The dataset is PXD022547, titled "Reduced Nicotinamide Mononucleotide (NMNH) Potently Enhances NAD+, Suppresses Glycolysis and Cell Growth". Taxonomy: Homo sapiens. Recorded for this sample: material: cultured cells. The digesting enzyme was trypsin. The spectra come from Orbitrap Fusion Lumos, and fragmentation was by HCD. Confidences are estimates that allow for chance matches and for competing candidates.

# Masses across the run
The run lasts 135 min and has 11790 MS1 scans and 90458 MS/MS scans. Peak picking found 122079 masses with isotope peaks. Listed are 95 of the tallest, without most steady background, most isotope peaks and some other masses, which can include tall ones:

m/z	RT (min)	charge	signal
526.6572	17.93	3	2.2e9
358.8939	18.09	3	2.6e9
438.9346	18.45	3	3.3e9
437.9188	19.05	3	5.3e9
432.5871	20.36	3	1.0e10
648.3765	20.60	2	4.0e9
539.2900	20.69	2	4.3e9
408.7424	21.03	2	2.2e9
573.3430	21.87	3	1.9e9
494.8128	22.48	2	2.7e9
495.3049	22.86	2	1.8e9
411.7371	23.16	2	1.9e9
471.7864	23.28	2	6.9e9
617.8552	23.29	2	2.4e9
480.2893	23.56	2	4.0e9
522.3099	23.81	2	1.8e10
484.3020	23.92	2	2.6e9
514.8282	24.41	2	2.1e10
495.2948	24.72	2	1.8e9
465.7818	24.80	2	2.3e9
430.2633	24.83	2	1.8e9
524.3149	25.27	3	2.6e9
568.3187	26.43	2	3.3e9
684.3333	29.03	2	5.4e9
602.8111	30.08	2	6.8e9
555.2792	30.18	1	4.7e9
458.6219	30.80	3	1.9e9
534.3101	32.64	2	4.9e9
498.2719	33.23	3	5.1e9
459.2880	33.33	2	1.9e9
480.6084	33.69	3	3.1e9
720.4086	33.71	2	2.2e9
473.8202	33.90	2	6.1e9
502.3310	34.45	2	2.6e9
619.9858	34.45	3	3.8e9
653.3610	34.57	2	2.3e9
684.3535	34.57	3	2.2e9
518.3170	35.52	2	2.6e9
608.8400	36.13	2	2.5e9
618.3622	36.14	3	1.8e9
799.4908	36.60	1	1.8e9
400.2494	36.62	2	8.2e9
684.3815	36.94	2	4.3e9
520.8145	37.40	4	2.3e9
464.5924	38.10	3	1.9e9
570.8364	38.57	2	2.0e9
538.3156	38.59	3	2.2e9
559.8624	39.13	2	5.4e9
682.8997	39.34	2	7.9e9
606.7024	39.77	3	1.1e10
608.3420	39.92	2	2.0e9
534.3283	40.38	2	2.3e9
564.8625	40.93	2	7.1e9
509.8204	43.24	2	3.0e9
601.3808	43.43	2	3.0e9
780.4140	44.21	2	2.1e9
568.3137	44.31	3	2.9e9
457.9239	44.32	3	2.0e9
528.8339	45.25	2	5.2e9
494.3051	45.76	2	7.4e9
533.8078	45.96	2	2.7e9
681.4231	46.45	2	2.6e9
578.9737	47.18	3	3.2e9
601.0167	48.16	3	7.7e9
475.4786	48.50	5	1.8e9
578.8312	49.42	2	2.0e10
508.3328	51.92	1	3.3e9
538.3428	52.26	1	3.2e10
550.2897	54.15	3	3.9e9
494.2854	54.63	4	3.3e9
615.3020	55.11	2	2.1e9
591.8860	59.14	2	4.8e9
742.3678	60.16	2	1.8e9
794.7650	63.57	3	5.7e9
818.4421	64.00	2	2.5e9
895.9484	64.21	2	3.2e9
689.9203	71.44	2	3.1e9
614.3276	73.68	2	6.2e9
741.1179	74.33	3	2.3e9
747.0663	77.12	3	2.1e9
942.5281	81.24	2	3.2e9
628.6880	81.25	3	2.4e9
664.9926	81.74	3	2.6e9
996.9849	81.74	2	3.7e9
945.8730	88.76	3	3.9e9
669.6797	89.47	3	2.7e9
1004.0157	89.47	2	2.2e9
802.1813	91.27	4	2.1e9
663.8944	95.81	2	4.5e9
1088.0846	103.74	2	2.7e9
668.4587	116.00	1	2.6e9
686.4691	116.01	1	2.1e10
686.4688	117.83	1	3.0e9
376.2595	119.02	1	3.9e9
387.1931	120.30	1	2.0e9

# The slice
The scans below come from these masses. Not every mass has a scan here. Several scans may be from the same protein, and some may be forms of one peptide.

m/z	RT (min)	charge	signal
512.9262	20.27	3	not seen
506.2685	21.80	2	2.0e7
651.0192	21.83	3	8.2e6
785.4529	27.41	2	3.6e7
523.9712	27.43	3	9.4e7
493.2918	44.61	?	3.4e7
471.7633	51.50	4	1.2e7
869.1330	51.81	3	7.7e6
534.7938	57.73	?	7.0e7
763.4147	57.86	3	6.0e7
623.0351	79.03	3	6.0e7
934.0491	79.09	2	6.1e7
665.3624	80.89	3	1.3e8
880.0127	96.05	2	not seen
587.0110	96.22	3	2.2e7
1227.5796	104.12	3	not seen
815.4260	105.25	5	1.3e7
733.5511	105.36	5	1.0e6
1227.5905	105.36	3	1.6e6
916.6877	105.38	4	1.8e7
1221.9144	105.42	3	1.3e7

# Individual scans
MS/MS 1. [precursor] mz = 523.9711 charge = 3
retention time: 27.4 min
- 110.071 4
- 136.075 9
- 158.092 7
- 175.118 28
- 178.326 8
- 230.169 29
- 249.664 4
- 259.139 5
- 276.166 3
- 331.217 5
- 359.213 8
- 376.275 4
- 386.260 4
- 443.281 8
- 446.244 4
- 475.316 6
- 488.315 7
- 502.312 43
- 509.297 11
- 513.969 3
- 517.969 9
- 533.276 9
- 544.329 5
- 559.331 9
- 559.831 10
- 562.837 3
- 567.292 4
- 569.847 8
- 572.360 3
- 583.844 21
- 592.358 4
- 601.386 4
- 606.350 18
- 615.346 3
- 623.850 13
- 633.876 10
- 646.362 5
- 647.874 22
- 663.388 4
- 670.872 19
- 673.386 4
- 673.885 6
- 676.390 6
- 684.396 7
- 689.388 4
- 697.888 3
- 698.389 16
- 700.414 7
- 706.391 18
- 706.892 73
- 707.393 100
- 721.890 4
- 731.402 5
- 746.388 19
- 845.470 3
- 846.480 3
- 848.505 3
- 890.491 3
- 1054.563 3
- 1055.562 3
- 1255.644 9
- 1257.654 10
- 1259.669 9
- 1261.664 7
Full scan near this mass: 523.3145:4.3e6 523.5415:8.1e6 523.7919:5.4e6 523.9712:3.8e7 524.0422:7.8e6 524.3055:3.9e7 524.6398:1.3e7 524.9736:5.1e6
Annotation:
| m/z | ion |
|---|---|
| 175.118 | y1 +R |
| 276.166 | y2 +T |
| 567.292 | y4 +YQ |
| 562.837 | y7 2+ +SLK[+229.1629] |
| 606.350 | y8 2+ +S |
| 359.213 | b1 +[+229.1629]-E |
| 446.244 | b2 +S |
| 533.276 | b3 +S |
| 646.362 | b4 +L |
| 502.312 | b5 2+ +K[+229.1629] |
| 583.844 | b6 2+ +Y |
| 647.874 | b7 2+ +Q |
| 158.092 | y1-NH3 |
| 259.139 | y2-NH3 |
| 689.388 | b8-H2O 2+ |
| 331.217 | a1 |
| 517.969 | p-H2O 3+ |
| 136.075 | imm. Y |
| 230.169 | tag ion |
Best candidate: [+229.1629]-ESSLK[+229.1629]YQTR
Estimated probability: 0.99
Alternative assignments: none
From: Mitotic checkpoint protein BUB3 (BUB3, O43684)

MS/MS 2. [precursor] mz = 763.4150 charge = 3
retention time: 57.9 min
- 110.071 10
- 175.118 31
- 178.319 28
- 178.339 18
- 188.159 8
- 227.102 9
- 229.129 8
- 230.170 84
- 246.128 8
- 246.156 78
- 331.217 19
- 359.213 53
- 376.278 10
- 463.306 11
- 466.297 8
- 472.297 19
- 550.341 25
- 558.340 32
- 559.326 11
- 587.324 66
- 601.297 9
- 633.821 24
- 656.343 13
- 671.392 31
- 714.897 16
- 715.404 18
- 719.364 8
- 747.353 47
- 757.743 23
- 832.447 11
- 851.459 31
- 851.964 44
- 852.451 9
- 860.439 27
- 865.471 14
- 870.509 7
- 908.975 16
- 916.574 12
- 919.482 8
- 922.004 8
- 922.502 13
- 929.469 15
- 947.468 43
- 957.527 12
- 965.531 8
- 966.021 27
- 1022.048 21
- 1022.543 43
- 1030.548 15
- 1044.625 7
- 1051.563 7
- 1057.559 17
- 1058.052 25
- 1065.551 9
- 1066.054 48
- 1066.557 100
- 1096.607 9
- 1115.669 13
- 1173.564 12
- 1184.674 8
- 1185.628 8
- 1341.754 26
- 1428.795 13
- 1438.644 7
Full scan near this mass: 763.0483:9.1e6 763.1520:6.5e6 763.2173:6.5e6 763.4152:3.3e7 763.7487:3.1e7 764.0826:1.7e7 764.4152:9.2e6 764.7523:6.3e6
Annotation:
| m/z | ion |
|---|---|
| 175.118 | y1 +R |
| 246.156 | y2 +A |
| 559.326 | y5 +LAE |
| 916.574 | y6 +K[+229.1629] |
| 1044.625 | y7 +Q |
| 1115.669 | y8 +A |
| 558.340 | y8 2+ |
| 1341.754 | y10 +PE |
| 671.392 | y10 2+ |
| 1428.795 | y11 +S |
| 714.897 | y11 2+ |
| 851.459 | y13 2+ +C[+57.0215]L |
| 908.975 | y14 2+ +D |
| 965.531 | y15 2+ +I |
| 359.213 | b1 +[+229.1629]-E |
| 472.297 | b2 +I |
| 587.324 | b3 +D |
| 747.353 | b4 +C[+57.0215] |
| 860.439 | b5 +L |
| 947.468 | b6 +S |
| 1173.564 | b8 +PE |
| 865.471 | b11 2+ +AQK[+229.1629] |
| 922.004 | b12 2+ +L |
| 957.527 | b13 2+ +A |
| 1022.048 | b14 2+ +E |
| 1057.559 | b15 2+ +A |
| 229.129 | y2-NH3 |
| 929.469 | b6-H2O |
| 331.217 | a1 |
| 832.447 | a5 |
| 757.743 | p-NH3 3+ |
| 227.102 | int PE |
| 230.170 | tag ion |
| 715.404 | y11 2+ isotope |
| 851.964 | y13 2+ isotope |
| 922.502 | b12 2+ isotope |
| 1022.543 | b14 2+ isotope |
| 1058.052 | b15 2+ isotope |
Best candidate: [+229.1629]-EIDC[+57.0215]LSPEAQK[+229.1629]LAEAR
Estimated probability: 0.99
Alternative assignments: none
From: Leucine-rich repeat flightless-interacting protein 1 (LRRFIP1, Q32MZ4)

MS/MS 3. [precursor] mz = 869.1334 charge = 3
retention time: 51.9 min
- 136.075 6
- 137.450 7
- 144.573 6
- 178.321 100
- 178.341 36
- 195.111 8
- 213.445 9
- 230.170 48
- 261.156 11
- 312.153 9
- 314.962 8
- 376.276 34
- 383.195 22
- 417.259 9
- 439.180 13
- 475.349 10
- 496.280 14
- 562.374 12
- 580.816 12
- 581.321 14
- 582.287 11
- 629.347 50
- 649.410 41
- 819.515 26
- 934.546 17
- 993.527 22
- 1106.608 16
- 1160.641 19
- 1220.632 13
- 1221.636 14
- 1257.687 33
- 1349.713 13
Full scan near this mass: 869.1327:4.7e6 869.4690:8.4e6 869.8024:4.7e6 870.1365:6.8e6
Annotation:
| m/z | ion |
|---|---|
| 376.276 | y1 +K[+229.1629] |
| 475.349 | y2 +V |
| 562.374 | y3 +S |
| 649.410 | y4 +S |
| 819.515 | y6 +GI |
| 934.546 | y7 +D |
| 1160.641 | y9 +PE |
| 580.816 | y9 2+ |
| 1257.687 | y10 +P |
| 629.347 | y10 2+ |
| 993.527 | b7 |
| 1106.608 | b8 +L |
| 1220.632 | b9 +N |
| 439.180 | int PPED |
| 230.170 | tag ion |
| 581.321 | y9 2+ isotope |
| 1221.636 | b9 isotope |
Best candidate: TGSNEFK[+229.1629]LNQPPEDGISSVK[+229.1629]
Estimated probability: 0.99
Alternative assignments: none
From: Mitotic checkpoint protein BUB3 (BUB3, O43684)

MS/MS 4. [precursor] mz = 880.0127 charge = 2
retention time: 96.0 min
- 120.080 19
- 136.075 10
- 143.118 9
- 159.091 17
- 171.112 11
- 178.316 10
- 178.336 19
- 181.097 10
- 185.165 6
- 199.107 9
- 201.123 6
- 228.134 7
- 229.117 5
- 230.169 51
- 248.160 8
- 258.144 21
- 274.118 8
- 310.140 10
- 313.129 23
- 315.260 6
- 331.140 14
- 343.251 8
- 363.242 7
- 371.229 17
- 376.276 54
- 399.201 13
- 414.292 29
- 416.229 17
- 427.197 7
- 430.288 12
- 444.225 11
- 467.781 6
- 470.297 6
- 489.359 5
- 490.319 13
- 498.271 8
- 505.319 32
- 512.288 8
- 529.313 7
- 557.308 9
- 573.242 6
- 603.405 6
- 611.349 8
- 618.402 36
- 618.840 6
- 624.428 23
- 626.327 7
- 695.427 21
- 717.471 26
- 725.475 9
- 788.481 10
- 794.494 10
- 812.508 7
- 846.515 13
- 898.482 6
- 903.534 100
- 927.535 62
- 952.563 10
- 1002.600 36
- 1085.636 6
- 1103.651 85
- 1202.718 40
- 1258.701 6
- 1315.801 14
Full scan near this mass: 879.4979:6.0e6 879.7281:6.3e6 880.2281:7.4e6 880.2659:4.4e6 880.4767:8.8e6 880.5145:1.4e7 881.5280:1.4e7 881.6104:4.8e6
Annotation:
| m/z | ion |
|---|---|
| 376.276 | y1 +K[+229.1629] |
| 505.319 | y2 +E |
| 618.402 | y3 +L |
| 717.471 | y4 +V |
| 846.515 | y5 +E |
| 903.534 | y6 +G |
| 1002.600 | y7 +V |
| 1103.651 | y8 +T |
| 1202.718 | y9 +V |
| 1315.801 | y10 +L |
| 274.118 | b2 +WS |
| 331.140 | b3 +G |
| 444.225 | b4 +L |
| 557.308 | b5 +L |
| 1085.636 | y8-H2O |
| 313.129 | b3-H2O |
| 416.229 | a4 |
| 529.313 | a5 |
| 143.118 | int GL-CO |
| 171.112 | int GL |
| 201.123 | int VT |
| 229.117 | int EV |
| 258.144 | int SGL |
| 371.229 | int SGLL |
| 159.091 | imm. W |
| 230.169 | tag ion |
Best candidate: WSGLLVTVGEVLEK[+229.1629]
Estimated probability: 0.99
Alternative assignments: none
From: Protein PRRC1 (PRRC1, Q96M27)

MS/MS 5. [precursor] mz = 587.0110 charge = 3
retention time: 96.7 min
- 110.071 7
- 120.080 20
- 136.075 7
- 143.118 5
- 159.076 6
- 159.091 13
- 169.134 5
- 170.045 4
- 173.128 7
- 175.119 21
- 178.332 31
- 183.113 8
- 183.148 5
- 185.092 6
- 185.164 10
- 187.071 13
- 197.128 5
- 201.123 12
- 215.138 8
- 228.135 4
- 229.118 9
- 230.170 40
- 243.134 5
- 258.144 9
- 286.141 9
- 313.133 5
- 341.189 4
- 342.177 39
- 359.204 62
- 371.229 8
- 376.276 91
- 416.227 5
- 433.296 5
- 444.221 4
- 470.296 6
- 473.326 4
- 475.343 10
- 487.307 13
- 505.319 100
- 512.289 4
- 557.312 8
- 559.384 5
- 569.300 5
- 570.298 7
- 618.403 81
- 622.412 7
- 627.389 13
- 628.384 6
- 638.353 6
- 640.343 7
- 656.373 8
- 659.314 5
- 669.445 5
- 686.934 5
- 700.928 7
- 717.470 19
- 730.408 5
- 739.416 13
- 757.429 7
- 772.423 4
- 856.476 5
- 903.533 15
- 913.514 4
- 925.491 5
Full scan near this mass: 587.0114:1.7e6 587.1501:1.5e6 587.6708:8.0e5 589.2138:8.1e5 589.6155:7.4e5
Same neutral mass as scan 4, in a different charge state. Recurring here: scan 4's b4, b5, y1, y2, y3, y4 and y6.
Annotation:
| m/z | ion |
|---|---|
| 376.276 | y1 +K[+229.1629] |
| 505.319 | y2 +E |
| 618.403 | y3 +L |
| 717.470 | y4 +V |
| 903.533 | y6 +GE |
| 444.221 | b4 |
| 557.312 | b5 +L |
| 656.373 | b6 +V |
| 757.429 | b7 +T |
| 913.514 | b9 +VG |
| 487.307 | y2-H2O |
| 313.133 | b3-H2O |
| 739.416 | b7-H2O |
| 416.227 | a4 |
| 628.384 | a6 |
| 159.076 | int GE-CO |
| 173.128 | int VT-CO |
| 183.113 | int VT-H2O |
| 187.071 | int GE |
| 201.123 | int VT |
| 215.138 | int LE-CO |
| 229.118 | int EV |
| 243.134 | int LE |
| 258.144 | int SGL |
| 286.141 | int VGE |
| 371.229 | int SGLL |
| 159.091 | imm. W |
| 230.170 | tag ion |
Best candidate: WSGLLVTVGEVLEK[+229.1629]
Estimated probability: 0.99
Alternative assignments: none
From: Protein PRRC1 (PRRC1, Q96M27)

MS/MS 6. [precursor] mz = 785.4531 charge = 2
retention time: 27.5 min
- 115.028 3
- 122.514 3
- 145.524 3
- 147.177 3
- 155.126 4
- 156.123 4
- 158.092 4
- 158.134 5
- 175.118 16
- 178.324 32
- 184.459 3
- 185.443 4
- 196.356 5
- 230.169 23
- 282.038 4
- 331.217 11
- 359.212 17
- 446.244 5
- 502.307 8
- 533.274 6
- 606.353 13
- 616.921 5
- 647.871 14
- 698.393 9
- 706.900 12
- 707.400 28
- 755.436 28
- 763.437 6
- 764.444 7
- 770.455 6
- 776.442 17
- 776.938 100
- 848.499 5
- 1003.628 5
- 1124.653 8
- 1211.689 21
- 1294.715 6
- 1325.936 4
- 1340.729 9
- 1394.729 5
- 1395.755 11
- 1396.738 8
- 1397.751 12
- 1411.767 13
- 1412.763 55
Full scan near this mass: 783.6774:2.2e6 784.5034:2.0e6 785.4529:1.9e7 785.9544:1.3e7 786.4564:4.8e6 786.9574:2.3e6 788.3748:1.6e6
Same neutral mass as scan 1, in a different charge state and at about the same time. Shared peaks include that scan's b1, b2, b3, b5 2+, b7 2+, y1 and y8 2+.
Annotation:
| m/z | ion |
|---|---|
| 175.118 | y1 +R |
| 1124.653 | y7 |
| 1211.689 | y8 +S |
| 606.353 | y8 2+ |
| 359.212 | b1 +[+229.1629]-E |
| 446.244 | b2 +S |
| 533.274 | b3 +S |
| 1003.628 | b5 +LK[+229.1629] |
| 502.307 | b5 2+ |
| 1294.715 | b7 +YQ |
| 647.871 | b7 2+ |
| 698.393 | b8 2+ +T |
| 158.092 | y1-NH3 |
| 331.217 | a1 |
| 776.442 | p-H2O 2+ |
| 776.938 | p-NH3 2+ |
| 230.169 | tag ion |
Best candidate: [+229.1629]-ESSLK[+229.1629]YQTR
Estimated probability: 0.99
Alternative assignments: none
From: Mitotic checkpoint protein BUB3 (BUB3, O43684)

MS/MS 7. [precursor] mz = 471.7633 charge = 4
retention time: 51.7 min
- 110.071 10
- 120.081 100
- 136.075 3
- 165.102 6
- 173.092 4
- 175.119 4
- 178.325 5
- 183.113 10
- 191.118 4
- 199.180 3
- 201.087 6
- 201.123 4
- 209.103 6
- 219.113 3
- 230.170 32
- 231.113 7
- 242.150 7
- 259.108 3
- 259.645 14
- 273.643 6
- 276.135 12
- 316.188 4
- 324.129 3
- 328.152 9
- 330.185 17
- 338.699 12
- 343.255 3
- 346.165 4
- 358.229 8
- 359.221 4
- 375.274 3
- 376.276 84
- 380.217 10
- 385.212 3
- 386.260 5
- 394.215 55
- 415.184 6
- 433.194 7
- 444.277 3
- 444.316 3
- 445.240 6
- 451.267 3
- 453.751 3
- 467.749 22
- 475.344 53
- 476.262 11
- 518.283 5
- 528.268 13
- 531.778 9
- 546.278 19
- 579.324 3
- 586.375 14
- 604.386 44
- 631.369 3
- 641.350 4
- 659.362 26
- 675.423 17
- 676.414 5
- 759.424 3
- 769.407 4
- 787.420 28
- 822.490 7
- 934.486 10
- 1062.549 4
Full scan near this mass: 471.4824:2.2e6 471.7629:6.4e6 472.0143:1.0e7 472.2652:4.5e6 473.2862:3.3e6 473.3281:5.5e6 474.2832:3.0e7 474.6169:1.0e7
Annotation:
| m/z | ion |
|---|---|
| 376.276 | y1 +K[+229.1629] |
| 475.344 | y2 +V |
| 604.386 | y3 +E |
| 675.423 | y4 +A |
| 822.490 | y5 +F |
| 209.103 | b2 +HA |
| 346.165 | b3 +H |
| 433.194 | b4 +S |
| 546.278 | b5 +I |
| 273.643 | b5 2+ |
| 659.362 | b6 +L |
| 330.185 | b6 2+ |
| 787.420 | b7 +Q |
| 394.215 | b7 2+ |
| 934.486 | b8 +F |
| 467.749 | b8 2+ |
| 1062.549 | b9 +Q |
| 531.778 | b9 2+ |
| 586.375 | y3-H2O |
| 328.152 | b3-H2O |
| 415.184 | b4-H2O |
| 528.268 | b5-H2O |
| 641.350 | b6-H2O |
| 769.407 | b7-H2O |
| 385.212 | b7-H2O 2+ |
| 518.283 | a5 |
| 631.369 | a6 |
| 759.424 | a7 |
| 173.092 | int AE-CO |
| 183.113 | int SI-H2O |
| 191.118 | int FA-CO |
| 201.087 | int AE |
| 201.123 | int SI |
| 219.113 | int FA |
| 242.150 | int LQ |
| 276.135 | int QF |
| 451.267 | int HSIL |
| 110.071 | imm. H |
| 120.081 | imm. F |
| 230.170 | tag ion |
Best candidate: HAHSILQFQFAEVK[+229.1629]
Estimated probability: 0.99
Alternative assignments: none
From: Leucine-rich repeat flightless-interacting protein 1 (LRRFIP1, Q32MZ4)

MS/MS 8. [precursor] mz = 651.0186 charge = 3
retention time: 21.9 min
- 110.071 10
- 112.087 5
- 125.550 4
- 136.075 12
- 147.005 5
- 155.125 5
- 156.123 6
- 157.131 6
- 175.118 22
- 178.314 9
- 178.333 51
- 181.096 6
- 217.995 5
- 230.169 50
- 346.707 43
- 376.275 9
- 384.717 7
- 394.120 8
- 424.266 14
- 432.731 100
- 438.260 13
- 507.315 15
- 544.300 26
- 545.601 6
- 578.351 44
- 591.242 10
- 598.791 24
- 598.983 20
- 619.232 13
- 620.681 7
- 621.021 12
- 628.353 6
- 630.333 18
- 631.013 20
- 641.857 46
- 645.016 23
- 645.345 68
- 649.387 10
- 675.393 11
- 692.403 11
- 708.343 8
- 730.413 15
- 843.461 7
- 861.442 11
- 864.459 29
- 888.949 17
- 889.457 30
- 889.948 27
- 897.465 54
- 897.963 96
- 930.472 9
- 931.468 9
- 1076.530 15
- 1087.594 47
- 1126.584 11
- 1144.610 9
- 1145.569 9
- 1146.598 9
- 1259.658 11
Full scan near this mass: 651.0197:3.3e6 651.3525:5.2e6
Annotation:
| m/z | ion |
|---|---|
| 175.118 | y1 +R |
| 692.403 | y3 +K[+229.1629]C[+57.0215] |
| 346.707 | y3 2+ |
| 864.459 | y5 +GD |
| 432.731 | y5 2+ |
| 1076.530 | y7 +PD |
| 438.260 | b4 2+ |
| 1087.594 | b6 +PD |
| 544.300 | b6 2+ |
| 1144.610 | b7 +G |
| 1259.658 | b8 +D |
| 630.333 | b8 2+ |
| 645.016 | p-H2O 3+ |
| 645.345 | p-NH3 3+ |
| 112.087 | imm. R-NH3 |
| 230.169 | tag ion |
Best candidate: [+229.1629]-GK[+229.1629]AC[+57.0215]PDGDK[+229.1629]C[+57.0215]R
Estimated probability: 0.90
Alternative assignments: none
From: Zinc finger CCCH domain-containing protein 7B (ZC3H7B, Q9UGR2)

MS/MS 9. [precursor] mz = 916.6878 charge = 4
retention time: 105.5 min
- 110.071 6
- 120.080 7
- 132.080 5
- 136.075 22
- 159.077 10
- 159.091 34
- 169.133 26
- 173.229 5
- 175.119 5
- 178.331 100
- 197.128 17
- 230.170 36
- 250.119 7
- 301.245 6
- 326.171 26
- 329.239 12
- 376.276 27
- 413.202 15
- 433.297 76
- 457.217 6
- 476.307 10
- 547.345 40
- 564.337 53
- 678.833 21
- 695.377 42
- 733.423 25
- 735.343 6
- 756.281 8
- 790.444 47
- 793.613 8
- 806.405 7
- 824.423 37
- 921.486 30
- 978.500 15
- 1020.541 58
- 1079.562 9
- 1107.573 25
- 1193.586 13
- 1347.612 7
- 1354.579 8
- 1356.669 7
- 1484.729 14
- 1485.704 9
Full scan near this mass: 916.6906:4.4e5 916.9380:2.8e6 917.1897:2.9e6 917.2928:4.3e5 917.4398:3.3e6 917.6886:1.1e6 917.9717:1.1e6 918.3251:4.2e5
Annotation:
| m/z | ion |
|---|---|
| 376.276 | y1 +K[+229.1629] |
| 433.297 | y2 +G |
| 564.337 | y3 +M |
| 695.377 | y4 +M |
| 824.423 | y5 +E |
| 1020.541 | y7 +PV |
| 1107.573 | y8 +S |
| 329.239 | b1 +[+229.1629]-V |
| 476.307 | b2 +F |
| 547.345 | b3 +A |
| 733.423 | b4 +W |
| 790.444 | b5 +G |
| 921.486 | b6 +M |
| 978.500 | b7 +G |
| 1079.562 | b8 +T |
| 1356.669 | b10 +NY |
| 1484.729 | b11 +Q |
| 806.405 | y5-H2O |
| 301.245 | a1 |
| 159.077 | int GT |
| 169.133 | int PV-CO |
| 197.128 | int PV |
| 326.171 | int PVE |
| 413.202 | int SPVE |
| 120.080 | imm. F |
| 136.075 | imm. Y |
| 159.091 | imm. W |
| 230.170 | tag ion |
Best candidate: [+229.1629]-VFAWGMGTNYQLGTGQDEDAWSPVEMMGK[+229.1629]
Estimated probability: 0.99
Alternative assignments: none
From: Regulator of chromosome condensation (RCC1, P18754)

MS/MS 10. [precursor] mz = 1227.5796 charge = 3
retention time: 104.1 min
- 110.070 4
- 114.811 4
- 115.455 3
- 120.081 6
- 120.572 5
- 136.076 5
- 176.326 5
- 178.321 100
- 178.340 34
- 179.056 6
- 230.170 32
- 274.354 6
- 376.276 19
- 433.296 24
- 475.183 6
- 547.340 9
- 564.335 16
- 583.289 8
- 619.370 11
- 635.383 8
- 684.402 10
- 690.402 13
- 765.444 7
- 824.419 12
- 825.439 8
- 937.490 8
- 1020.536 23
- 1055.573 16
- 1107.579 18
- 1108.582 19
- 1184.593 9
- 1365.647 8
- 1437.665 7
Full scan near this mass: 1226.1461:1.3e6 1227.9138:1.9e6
Annotation:
| m/z | ion |
|---|---|
| 376.276 | y1 +K[+229.1629] |
| 433.296 | y2 +G |
| 564.335 | y3 +M |
| 824.419 | y5 +EM |
| 1020.536 | y7 +PV |
| 1107.579 | y8 +S |
| 547.340 | b3 +[+229.1629]-VFA |
| 937.490 | b6 +WGM[+15.9949] |
| 120.081 | imm. F |
| 136.076 | imm. Y |
| 230.170 | tag ion |
| 1108.582 | y8 isotope |
Best candidate: [+229.1629]-VFAWGM[+15.9949]GTNYQLGTGQDEDAWSPVEMMGK[+229.1629] isolated at M+1
Estimated probability: 0.85
Alternative assignments: anything else (confidence 0.15)
From: Regulator of chromosome condensation (RCC1, P18754)

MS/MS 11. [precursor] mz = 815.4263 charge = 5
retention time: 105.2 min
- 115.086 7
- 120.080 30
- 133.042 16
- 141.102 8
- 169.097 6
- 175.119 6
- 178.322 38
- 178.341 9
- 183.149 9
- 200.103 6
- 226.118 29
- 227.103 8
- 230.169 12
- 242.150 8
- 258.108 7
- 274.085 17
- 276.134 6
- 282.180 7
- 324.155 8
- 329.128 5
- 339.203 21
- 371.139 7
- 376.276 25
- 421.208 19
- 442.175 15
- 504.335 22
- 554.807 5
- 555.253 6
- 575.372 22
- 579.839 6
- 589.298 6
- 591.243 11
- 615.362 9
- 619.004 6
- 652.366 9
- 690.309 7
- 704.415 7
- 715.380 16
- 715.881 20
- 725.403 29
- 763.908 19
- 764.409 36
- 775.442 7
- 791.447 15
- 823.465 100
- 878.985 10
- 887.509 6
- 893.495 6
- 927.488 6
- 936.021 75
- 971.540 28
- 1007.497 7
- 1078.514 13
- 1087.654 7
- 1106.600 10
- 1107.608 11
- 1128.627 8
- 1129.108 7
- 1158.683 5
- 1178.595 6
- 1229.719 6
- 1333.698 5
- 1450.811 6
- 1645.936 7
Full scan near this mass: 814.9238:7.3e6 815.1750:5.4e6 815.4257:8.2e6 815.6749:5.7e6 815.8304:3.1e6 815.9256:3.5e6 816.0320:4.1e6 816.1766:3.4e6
Annotation:
| m/z | ion |
|---|---|
| 175.119 | y1 +R |
| 1087.654 | y8 |
| 1158.683 | y9 +A |
| 579.839 | y9 2+ |
| 1229.719 | y10 +A |
| 615.362 | y10 2+ |
| 725.403 | y12 2+ +GY |
| 1645.936 | y14 +PV |
| 823.465 | y14 2+ |
| 936.021 | y16 2+ +PQ |
| 971.540 | y17 2+ +A |
| 1128.627 | y20 2+ +SNI |
| 591.243 | b5 |
| 690.309 | b6 +V |
| 1007.497 | b9 +FGL |
| 1078.514 | b10 +A |
| 878.985 | y15-NH3 2+ |
| 141.102 | int AP-CO |
| 169.097 | int AP |
| 200.103 | int AQ |
| 226.118 | int PQ |
| 242.150 | int GLA |
| 258.108 | int QE |
| 276.134 | int FQ |
| 282.180 | int IAP |
| 120.080 | imm. F |
| 230.169 | tag ion |
Best candidate: DAFQEVFGLAVVVGEAGQSNIAPQPVGYAAGLK[+229.1629]GAQER
Estimated probability: 0.90
Alternative assignments: none
From: Protein PRRC1 (PRRC1, Q96M27)

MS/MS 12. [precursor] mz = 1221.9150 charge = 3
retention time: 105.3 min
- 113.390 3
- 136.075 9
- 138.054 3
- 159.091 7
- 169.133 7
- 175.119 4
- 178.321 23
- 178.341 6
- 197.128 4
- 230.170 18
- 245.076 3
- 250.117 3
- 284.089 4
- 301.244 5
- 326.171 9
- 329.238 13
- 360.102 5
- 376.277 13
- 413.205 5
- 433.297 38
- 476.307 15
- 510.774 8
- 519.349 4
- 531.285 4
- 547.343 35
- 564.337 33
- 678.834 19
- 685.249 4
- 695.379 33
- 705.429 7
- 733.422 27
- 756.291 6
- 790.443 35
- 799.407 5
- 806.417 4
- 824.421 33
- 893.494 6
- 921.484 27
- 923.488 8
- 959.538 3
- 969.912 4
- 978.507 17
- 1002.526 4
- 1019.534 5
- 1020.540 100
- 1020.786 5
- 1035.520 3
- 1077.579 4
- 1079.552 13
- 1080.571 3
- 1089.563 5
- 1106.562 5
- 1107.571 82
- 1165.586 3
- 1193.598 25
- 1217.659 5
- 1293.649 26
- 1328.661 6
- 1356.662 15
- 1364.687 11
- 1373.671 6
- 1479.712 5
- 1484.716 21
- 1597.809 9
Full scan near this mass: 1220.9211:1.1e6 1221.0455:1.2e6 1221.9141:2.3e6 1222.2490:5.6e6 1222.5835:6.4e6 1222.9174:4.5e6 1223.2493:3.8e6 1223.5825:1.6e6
The same neutral mass as scan 9, in a different charge state and at about the same time. Shared peaks include scan 9's b11, y1, y2, y3, y4, y5, y7 and y8.
Annotation:
| m/z | ion |
|---|---|
| 376.277 | y1 +K[+229.1629] |
| 433.297 | y2 +G |
| 564.337 | y3 +M |
| 695.379 | y4 +M |
| 824.421 | y5 +E |
| 923.488 | y6 +V |
| 1020.540 | y7 +P |
| 510.774 | y7 2+ |
| 1107.571 | y8 +S |
| 1293.649 | y9 +W |
| 1364.687 | y10 +A |
| 1479.712 | y11 +D |
| 329.238 | b1 +[+229.1629]-V |
| 476.307 | b2 +F |
| 547.343 | b3 +A |
| 733.422 | b4 +W |
| 790.443 | b5 +G |
| 921.484 | b6 +M |
| 978.507 | b7 +G |
| 1079.552 | b8 +T |
| 1193.598 | b9 +N |
| 1356.662 | b10 +Y |
| 1484.716 | b11 +Q |
| 1597.809 | b12 +L |
| 806.417 | y5-H2O |
| 1002.526 | y7-H2O |
| 1089.563 | y8-H2O |
| 301.244 | a1 |
| 519.349 | a3 |
| 705.429 | a4 |
| 893.494 | a6 |
| 1328.661 | a10 |
| 169.133 | int PV-CO |
| 197.128 | int PV |
| 245.076 | int DE |
| 326.171 | int PVE |
| 360.102 | int DED |
| 413.205 | int SPVE |
| 136.075 | imm. Y |
| 159.091 | imm. W |
| 230.170 | tag ion |
Best candidate: [+229.1629]-VFAWGMGTNYQLGTGQDEDAWSPVEMMGK[+229.1629]
Estimated probability: 0.99
Alternative assignments: none
From: Regulator of chromosome condensation (RCC1, P18754)

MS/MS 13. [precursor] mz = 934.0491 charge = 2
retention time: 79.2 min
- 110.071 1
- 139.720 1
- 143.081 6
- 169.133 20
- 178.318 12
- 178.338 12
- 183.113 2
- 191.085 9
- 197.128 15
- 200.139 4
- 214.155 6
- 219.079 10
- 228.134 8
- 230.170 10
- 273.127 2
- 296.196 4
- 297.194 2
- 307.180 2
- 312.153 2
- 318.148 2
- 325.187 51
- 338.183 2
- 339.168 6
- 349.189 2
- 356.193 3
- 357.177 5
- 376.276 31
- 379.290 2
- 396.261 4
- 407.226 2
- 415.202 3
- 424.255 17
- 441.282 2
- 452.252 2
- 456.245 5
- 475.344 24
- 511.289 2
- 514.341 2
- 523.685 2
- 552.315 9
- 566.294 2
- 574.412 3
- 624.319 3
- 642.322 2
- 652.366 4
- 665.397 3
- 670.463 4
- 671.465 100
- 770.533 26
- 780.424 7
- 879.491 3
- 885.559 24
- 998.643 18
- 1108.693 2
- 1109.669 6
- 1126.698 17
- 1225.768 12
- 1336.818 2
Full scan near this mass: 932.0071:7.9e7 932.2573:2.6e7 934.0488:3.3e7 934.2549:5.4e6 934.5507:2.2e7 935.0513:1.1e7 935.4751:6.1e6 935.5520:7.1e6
Annotation:
| m/z | ion |
|---|---|
| 376.276 | y1 +K[+229.1629] |
| 475.344 | y2 +V |
| 574.412 | y3 +V |
| 671.465 | y4 +P |
| 770.533 | y5 +V |
| 885.559 | y6 +D |
| 998.643 | y7 +L |
| 1126.698 | y8 +Q |
| 1225.768 | y9 +V |
| 219.079 | b2 +SM |
| 318.148 | b3 +V |
| 415.202 | b4 +P |
| 642.322 | b6 +VQ |
| 1108.693 | y8-H2O |
| 1109.669 | y8-NH3 |
| 624.319 | b6-H2O |
| 191.085 | a2 |
| 169.133 | int VP-CO |
| 197.128 | int VP |
| 200.139 | int VQ-CO |
| 228.134 | int VQ |
| 296.196 | int VPV |
| 312.153 | int DVP |
| 325.187 | int PVQ |
| 356.193 | int QVQ |
| 357.177 | int QLD |
| 424.255 | int VPVQ |
| 456.245 | int VQLD |
| 552.315 | int PVQVQ |
| 665.397 | int PVQVQL |
| 230.170 | tag ion |
Best candidate: SMVPVQVQLDVPVVK[+229.1629]
Estimated probability: 0.99
Alternative assignments: none
From: Regulator of chromosome condensation (RCC1, P18754)

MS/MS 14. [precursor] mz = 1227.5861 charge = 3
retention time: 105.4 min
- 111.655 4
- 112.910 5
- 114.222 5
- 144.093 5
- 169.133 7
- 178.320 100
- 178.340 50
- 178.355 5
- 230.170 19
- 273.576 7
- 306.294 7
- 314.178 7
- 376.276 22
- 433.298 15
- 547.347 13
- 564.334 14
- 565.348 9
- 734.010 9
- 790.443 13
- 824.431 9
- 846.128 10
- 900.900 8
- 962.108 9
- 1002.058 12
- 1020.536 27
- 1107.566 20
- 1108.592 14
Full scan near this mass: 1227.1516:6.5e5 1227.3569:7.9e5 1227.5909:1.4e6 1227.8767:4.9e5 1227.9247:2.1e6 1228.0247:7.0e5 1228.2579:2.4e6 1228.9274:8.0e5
Annotation:
| m/z | ion |
|---|---|
| 376.276 | y1 +K[+229.1629] |
| 433.298 | y2 +G |
| 564.334 | y3 +M |
| 824.431 | y5 +EM |
| 1020.536 | y7 +PV |
| 1107.566 | y8 +S |
| 547.347 | b3 +[+229.1629]-VFA |
| 790.443 | b5 +WG |
| 230.170 | tag ion |
Best candidate: [+229.1629]-VFAWGM[+15.9949]GTNYQLGTGQDEDAWSPVEMMGK[+229.1629] isolated at M+1
Estimated probability: 0.85
Alternative assignments: anything else (confidence 0.15)
From: Regulator of chromosome condensation (RCC1, P18754)

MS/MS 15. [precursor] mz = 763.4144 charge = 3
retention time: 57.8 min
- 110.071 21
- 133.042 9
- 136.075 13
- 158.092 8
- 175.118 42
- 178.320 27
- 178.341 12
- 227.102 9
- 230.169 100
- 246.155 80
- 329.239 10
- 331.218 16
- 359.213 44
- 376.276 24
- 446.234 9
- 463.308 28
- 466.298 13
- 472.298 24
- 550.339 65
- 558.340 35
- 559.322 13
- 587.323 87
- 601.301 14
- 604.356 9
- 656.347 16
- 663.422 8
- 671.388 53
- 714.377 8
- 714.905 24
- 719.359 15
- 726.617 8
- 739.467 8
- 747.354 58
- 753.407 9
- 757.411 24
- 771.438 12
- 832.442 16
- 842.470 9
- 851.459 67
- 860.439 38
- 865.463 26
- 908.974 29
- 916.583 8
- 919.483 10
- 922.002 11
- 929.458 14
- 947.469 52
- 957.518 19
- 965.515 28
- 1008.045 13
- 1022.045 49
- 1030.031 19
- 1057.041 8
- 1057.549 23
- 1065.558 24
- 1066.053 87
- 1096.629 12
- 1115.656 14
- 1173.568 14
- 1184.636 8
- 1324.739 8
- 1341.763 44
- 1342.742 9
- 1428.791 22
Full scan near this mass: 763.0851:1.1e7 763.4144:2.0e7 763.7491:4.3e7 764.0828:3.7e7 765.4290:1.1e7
Same precursor as scan 2 and at about the same time. Shared peaks include scan 2's y8 2+, y10, y10 2+, y11, y11 2+, y13 2+, y14 2+ and y15 2+.
Annotation:
| m/z | ion |
|---|---|
| 175.118 | y1 +R |
| 246.155 | y2 +A |
| 446.234 | y4 +AE |
| 559.322 | y5 +L |
| 916.583 | y6 +K[+229.1629] |
| 558.340 | y8 2+ +AQ |
| 1341.763 | y10 +PE |
| 671.388 | y10 2+ |
| 1428.791 | y11 +S |
| 714.905 | y11 2+ |
| 771.438 | y12 2+ +L |
| 851.459 | y13 2+ +C[+57.0215] |
| 908.974 | y14 2+ +D |
| 965.515 | y15 2+ +I |
| 359.213 | b1 +[+229.1629]-E |
| 472.298 | b2 +I |
| 587.323 | b3 +D |
| 747.354 | b4 +C[+57.0215] |
| 860.439 | b5 +L |
| 947.469 | b6 +S |
| 1173.568 | b8 +PE |
| 865.463 | b11 2+ +AQK[+229.1629] |
| 922.002 | b12 2+ +L |
| 957.518 | b13 2+ +A |
| 1022.045 | b14 2+ +E |
| 158.092 | y1-NH3 |
| 1324.739 | y10-NH3 |
| 929.458 | b6-H2O |
| 331.218 | a1 |
| 719.359 | a4 |
| 832.442 | a5 |
| 757.411 | p-H2O 3+ |
| 227.102 | int PE |
| 133.042 | imm. C(cam) |
| 230.169 | tag ion |
Best candidate: [+229.1629]-EIDC[+57.0215]LSPEAQK[+229.1629]LAEAR
Estimated probability: 0.99
Alternative assignments: none
From: Leucine-rich repeat flightless-interacting protein 1 (LRRFIP1, Q32MZ4)

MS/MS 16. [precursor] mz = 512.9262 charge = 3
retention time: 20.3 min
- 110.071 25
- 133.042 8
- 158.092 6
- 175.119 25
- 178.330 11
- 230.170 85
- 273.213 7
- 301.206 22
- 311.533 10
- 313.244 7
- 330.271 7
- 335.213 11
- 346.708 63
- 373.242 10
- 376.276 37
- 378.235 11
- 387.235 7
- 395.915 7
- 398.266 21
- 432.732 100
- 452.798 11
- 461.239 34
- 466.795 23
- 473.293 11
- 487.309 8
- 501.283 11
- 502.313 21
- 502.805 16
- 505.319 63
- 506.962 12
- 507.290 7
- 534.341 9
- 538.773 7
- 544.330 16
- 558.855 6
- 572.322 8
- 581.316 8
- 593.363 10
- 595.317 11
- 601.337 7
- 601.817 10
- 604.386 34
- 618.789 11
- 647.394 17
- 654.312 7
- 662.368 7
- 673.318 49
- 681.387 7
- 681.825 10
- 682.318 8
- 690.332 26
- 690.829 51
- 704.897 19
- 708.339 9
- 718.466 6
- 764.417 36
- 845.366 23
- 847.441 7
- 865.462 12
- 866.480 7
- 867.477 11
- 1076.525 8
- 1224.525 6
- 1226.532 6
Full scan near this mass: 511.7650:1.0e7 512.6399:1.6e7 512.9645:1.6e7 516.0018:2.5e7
Compared with scan 8, the neutral mass is about 414.28 Da lighter. Recurring here: that scan's y1, y3 2+ and y5 2+. Shifted by that mass: that scan's b6 to 673.318 (b4 here), b8 to 845.366 (b6 here).
Annotation:
| m/z | ion |
|---|---|
| 175.119 | y1 +R |
| 346.708 | y3 2+ +K[+229.1629]C[+57.0215] |
| 432.732 | y5 2+ +GD |
| 538.773 | y7 2+ +PD |
| 618.789 | y8 2+ +C[+57.0215] |
| 301.206 | b1 +[+229.1629]-A |
| 461.239 | b2 +C[+57.0215] |
| 673.318 | b4 +PD |
| 845.366 | b6 +GD |
| 601.817 | b7 2+ +K[+229.1629] |
| 681.825 | b8 2+ +C[+57.0215] |
| 158.092 | y1-NH3 |
| 273.213 | a1 |
| 133.042 | imm. C(cam) |
| 230.170 | tag ion |
Best candidate: [+229.1629]-AC[+57.0215]PDGDK[+229.1629]C[+57.0215]R
Estimated probability: 0.99
Alternative assignments: none
From: Zinc finger CCCH domain-containing protein 7B (ZC3H7B, Q9UGR2)

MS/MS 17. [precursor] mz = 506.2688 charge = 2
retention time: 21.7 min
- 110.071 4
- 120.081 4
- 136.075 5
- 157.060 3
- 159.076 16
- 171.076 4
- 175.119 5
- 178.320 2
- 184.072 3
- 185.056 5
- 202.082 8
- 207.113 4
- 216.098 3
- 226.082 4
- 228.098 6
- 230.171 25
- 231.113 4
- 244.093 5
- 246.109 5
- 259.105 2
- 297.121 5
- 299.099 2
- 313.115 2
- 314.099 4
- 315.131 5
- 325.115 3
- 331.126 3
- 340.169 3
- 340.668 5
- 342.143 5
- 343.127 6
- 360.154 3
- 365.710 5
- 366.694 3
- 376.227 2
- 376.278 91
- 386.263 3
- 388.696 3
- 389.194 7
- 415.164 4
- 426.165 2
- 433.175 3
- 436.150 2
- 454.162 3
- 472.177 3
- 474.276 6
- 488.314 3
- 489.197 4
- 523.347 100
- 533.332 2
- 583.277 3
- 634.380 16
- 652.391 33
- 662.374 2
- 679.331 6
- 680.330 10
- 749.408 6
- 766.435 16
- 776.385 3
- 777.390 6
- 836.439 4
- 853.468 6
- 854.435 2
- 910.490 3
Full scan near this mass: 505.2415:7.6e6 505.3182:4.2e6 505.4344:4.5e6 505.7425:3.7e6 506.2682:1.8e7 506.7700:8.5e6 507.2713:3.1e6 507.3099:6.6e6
Annotation:
| m/z | ion |
|---|---|
| 376.278 | y1 +K[+229.1629] |
| 523.347 | y2 +F |
| 652.391 | y3 +E |
| 766.435 | y4 +N |
| 853.468 | y5 +S |
| 910.490 | y6 +G |
| 159.076 | b2 +TG |
| 246.109 | b3 +S |
| 360.154 | b4 +N |
| 489.197 | b5 +E |
| 634.380 | y3-H2O |
| 749.408 | y4-NH3 |
| 836.439 | y5-NH3 |
| 228.098 | b3-H2O |
| 342.143 | b4-H2O |
| 343.127 | b4-NH3 |
| 184.072 | int SN-H2O |
| 202.082 | int SN |
| 216.098 | int NE-CO |
| 226.082 | int NE-H2O |
| 244.093 | int NE |
| 259.105 | int GSN |
| 313.115 | int SNE-H2O |
| 331.126 | int SNE |
| 120.081 | imm. F |
| 230.171 | tag ion |
Best candidate: TGSNEFK[+229.1629]
Estimated probability: 0.99
Alternative assignments: none
From: Mitotic checkpoint protein BUB3 (BUB3, O43684)

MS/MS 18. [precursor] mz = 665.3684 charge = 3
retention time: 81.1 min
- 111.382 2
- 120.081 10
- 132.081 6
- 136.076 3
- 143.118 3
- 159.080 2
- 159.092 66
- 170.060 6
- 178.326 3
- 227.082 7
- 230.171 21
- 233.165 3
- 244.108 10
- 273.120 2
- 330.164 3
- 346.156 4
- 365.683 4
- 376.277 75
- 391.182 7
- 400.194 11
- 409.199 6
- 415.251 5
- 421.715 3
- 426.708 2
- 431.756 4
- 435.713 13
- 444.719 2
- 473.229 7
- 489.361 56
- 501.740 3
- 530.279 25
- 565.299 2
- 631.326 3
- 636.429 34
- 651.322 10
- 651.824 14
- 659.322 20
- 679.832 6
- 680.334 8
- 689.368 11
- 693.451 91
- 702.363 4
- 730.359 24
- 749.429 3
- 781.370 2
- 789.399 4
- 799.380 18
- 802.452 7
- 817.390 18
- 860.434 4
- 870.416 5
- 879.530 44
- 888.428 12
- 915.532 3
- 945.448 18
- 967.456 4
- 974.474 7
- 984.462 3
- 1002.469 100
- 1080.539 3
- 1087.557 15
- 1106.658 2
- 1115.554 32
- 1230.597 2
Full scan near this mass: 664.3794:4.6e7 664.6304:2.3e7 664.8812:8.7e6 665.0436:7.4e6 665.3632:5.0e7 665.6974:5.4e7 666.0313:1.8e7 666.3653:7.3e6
Annotation:
| m/z | ion |
|---|---|
| 376.277 | y1 +K[+229.1629] |
| 489.361 | y2 +I |
| 636.429 | y3 +F |
| 693.451 | y4 +G |
| 879.530 | y5 +W |
| 1106.658 | y8 +GGI |
| 415.251 | b2 +[+229.1629]-GQ |
| 530.279 | b3 +D |
| 659.322 | b4 +E |
| 730.359 | b5 +A |
| 817.390 | b6 +S |
| 888.428 | b7 +A |
| 945.448 | b8 +G |
| 1002.469 | b9 +G |
| 1115.554 | b10 +I |
| 431.756 | y5-NH3 2+ |
| 799.380 | b6-H2O |
| 870.416 | b7-H2O |
| 984.462 | b9-H2O |
| 631.326 | a4 |
| 702.363 | a5 |
| 789.399 | a6 |
| 860.434 | a7 |
| 974.474 | a9 |
| 1087.557 | a10 |
| 244.108 | int WG |
| 273.120 | int SAGG |
| 120.081 | imm. F |
| 159.092 | imm. W |
| 230.171 | tag ion |
Best candidate: [+229.1629]-GQDEASAGGIWGFIK[+229.1629]
Estimated probability: 0.90
Alternative assignments: none
From: Protein PRRC1 (PRRC1, Q96M27)

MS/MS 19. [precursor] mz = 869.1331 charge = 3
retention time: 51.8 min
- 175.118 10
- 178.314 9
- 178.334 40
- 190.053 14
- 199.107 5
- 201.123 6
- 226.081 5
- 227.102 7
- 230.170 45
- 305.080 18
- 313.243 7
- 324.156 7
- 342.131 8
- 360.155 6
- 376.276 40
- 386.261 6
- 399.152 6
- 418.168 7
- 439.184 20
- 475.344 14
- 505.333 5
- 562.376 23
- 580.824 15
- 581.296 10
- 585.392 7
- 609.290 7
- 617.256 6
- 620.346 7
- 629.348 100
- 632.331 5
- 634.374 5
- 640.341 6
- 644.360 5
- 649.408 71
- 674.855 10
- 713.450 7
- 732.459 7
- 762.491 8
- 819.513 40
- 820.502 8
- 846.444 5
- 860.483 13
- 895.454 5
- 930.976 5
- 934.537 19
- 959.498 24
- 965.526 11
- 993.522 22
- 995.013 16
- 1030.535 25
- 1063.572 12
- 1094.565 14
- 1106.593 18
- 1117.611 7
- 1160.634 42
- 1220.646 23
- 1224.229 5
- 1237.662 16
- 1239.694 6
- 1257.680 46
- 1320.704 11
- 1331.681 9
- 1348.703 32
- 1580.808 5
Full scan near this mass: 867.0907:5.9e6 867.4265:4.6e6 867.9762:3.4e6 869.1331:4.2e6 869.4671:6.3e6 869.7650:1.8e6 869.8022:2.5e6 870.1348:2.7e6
The same precursor as scan 3 and at about the same time. The peaks in common include scan 3's y3, y4, y6, y7, y9, y9 2+, y10 and y10 2+.
Annotation:
| m/z | ion |
|---|---|
| 376.276 | y1 +K[+229.1629] |
| 475.344 | y2 +V |
| 562.376 | y3 +S |
| 649.408 | y4 +S |
| 762.491 | y5 +I |
| 819.513 | y6 +G |
| 934.537 | y7 +D |
| 1160.634 | y9 +PE |
| 580.824 | y9 2+ |
| 1257.680 | y10 +P |
| 629.348 | y10 2+ |
| 360.155 | b4 |
| 993.522 | b7 +EFK[+229.1629] |
| 1106.593 | b8 +L |
| 1220.646 | b9 +N |
| 1348.703 | b10 +Q |
| 674.855 | b10 2+ |
| 620.346 | y10-H2O 2+ |
| 1331.681 | b10-NH3 |
| 965.526 | a7 |
| 1320.704 | a10 |
| 199.107 | int PE-CO |
| 201.123 | int IS |
| 227.102 | int PE |
| 324.156 | int PPE |
| 342.131 | int PED |
| 399.152 | int PEDG |
| 439.184 | int PPED |
| 505.333 | int FK[+229.1629] |
| 585.392 | int K[+229.1629]LN |
| 609.290 | int PPEDGI |
| 634.374 | int EFK[+229.1629] |
| 713.450 | int K[+229.1629]LNQ |
| 732.459 | int FK[+229.1629]LN |
| 230.170 | tag ion |
Best candidate: TGSNEFK[+229.1629]LNQPPEDGISSVK[+229.1629]
Estimated probability: 0.99
Alternative assignments: none
From: Mitotic checkpoint protein BUB3 (BUB3, O43684)

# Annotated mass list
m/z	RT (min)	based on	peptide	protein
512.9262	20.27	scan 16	[+229.1629]-AC[+57.0215]PDGDK[+229.1629]C[+57.0215]R	ZC3H7B
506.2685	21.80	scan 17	TGSNEFK[+229.1629]	BUB3
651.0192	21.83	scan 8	[+229.1629]-GK[+229.1629]AC[+57.0215]PDGDK[+229.1629]C[+57.0215]R	ZC3H7B
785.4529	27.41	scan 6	[+229.1629]-ESSLK[+229.1629]YQTR	BUB3
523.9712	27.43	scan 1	[+229.1629]-ESSLK[+229.1629]YQTR	BUB3
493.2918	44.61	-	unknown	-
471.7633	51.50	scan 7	HAHSILQFQFAEVK[+229.1629]	LRRFIP1
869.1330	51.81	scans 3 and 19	TGSNEFK[+229.1629]LNQPPEDGISSVK[+229.1629]	BUB3
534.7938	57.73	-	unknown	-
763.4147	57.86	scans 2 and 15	[+229.1629]-EIDC[+57.0215]LSPEAQK[+229.1629]LAEAR	LRRFIP1
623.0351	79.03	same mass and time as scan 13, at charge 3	SMVPVQVQLDVPVVK[+229.1629]	RCC1
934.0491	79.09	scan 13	SMVPVQVQLDVPVVK[+229.1629]	RCC1
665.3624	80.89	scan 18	[+229.1629]-GQDEASAGGIWGFIK[+229.1629]	PRRC1
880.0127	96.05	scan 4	WSGLLVTVGEVLEK[+229.1629]	PRRC1
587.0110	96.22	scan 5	WSGLLVTVGEVLEK[+229.1629]	PRRC1
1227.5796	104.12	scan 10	[+229.1629]-VFAWGM[+15.9949]GTNYQLGTGQDEDAWSPVEMMGK[+229.1629] isolated at M+1	RCC1
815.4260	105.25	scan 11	DAFQEVFGLAVVVGEAGQSNIAPQPVGYAAGLK[+229.1629]GAQER	PRRC1
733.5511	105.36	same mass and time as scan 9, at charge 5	[+229.1629]-VFAWGMGTNYQLGTGQDEDAWSPVEMMGK[+229.1629]	RCC1
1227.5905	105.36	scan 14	[+229.1629]-VFAWGM[+15.9949]GTNYQLGTGQDEDAWSPVEMMGK[+229.1629] isolated at M+1	RCC1
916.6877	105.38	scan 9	[+229.1629]-VFAWGMGTNYQLGTGQDEDAWSPVEMMGK[+229.1629]	RCC1
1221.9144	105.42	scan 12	[+229.1629]-VFAWGMGTNYQLGTGQDEDAWSPVEMMGK[+229.1629]	RCC1

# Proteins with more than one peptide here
- Scans 1, 3, 6, 17 and 19: 3 peptides of Mitotic checkpoint protein BUB3 (BUB3, O43684). These scans cover residues 2-21 and 175-183 of its 328 residues.
- Scans 2, 7 and 15: 2 peptides of Leucine-rich repeat flightless-interacting protein 1 (LRRFIP1, Q32MZ4). These scans cover residues 11-26 and 225-238 of its 808 residues.
- Scans 4, 5, 11 and 18: 3 peptides of Protein PRRC1 (PRRC1, Q96M27). These scans cover residues 204-218, 275-312 and 389-402 of its 445 residues.
- Scans 8 and 16: 2 peptides of Zinc finger CCCH domain-containing protein 7B (ZC3H7B, Q9UGR2). These scans cover residues 898-908 of its 977 residues.
- Scans 9, 10, 12, 13 and 14: 2 peptides of Regulator of chromosome condensation (RCC1, P18754). These scans cover residues 162-176 and 366-394 of its 421 residues.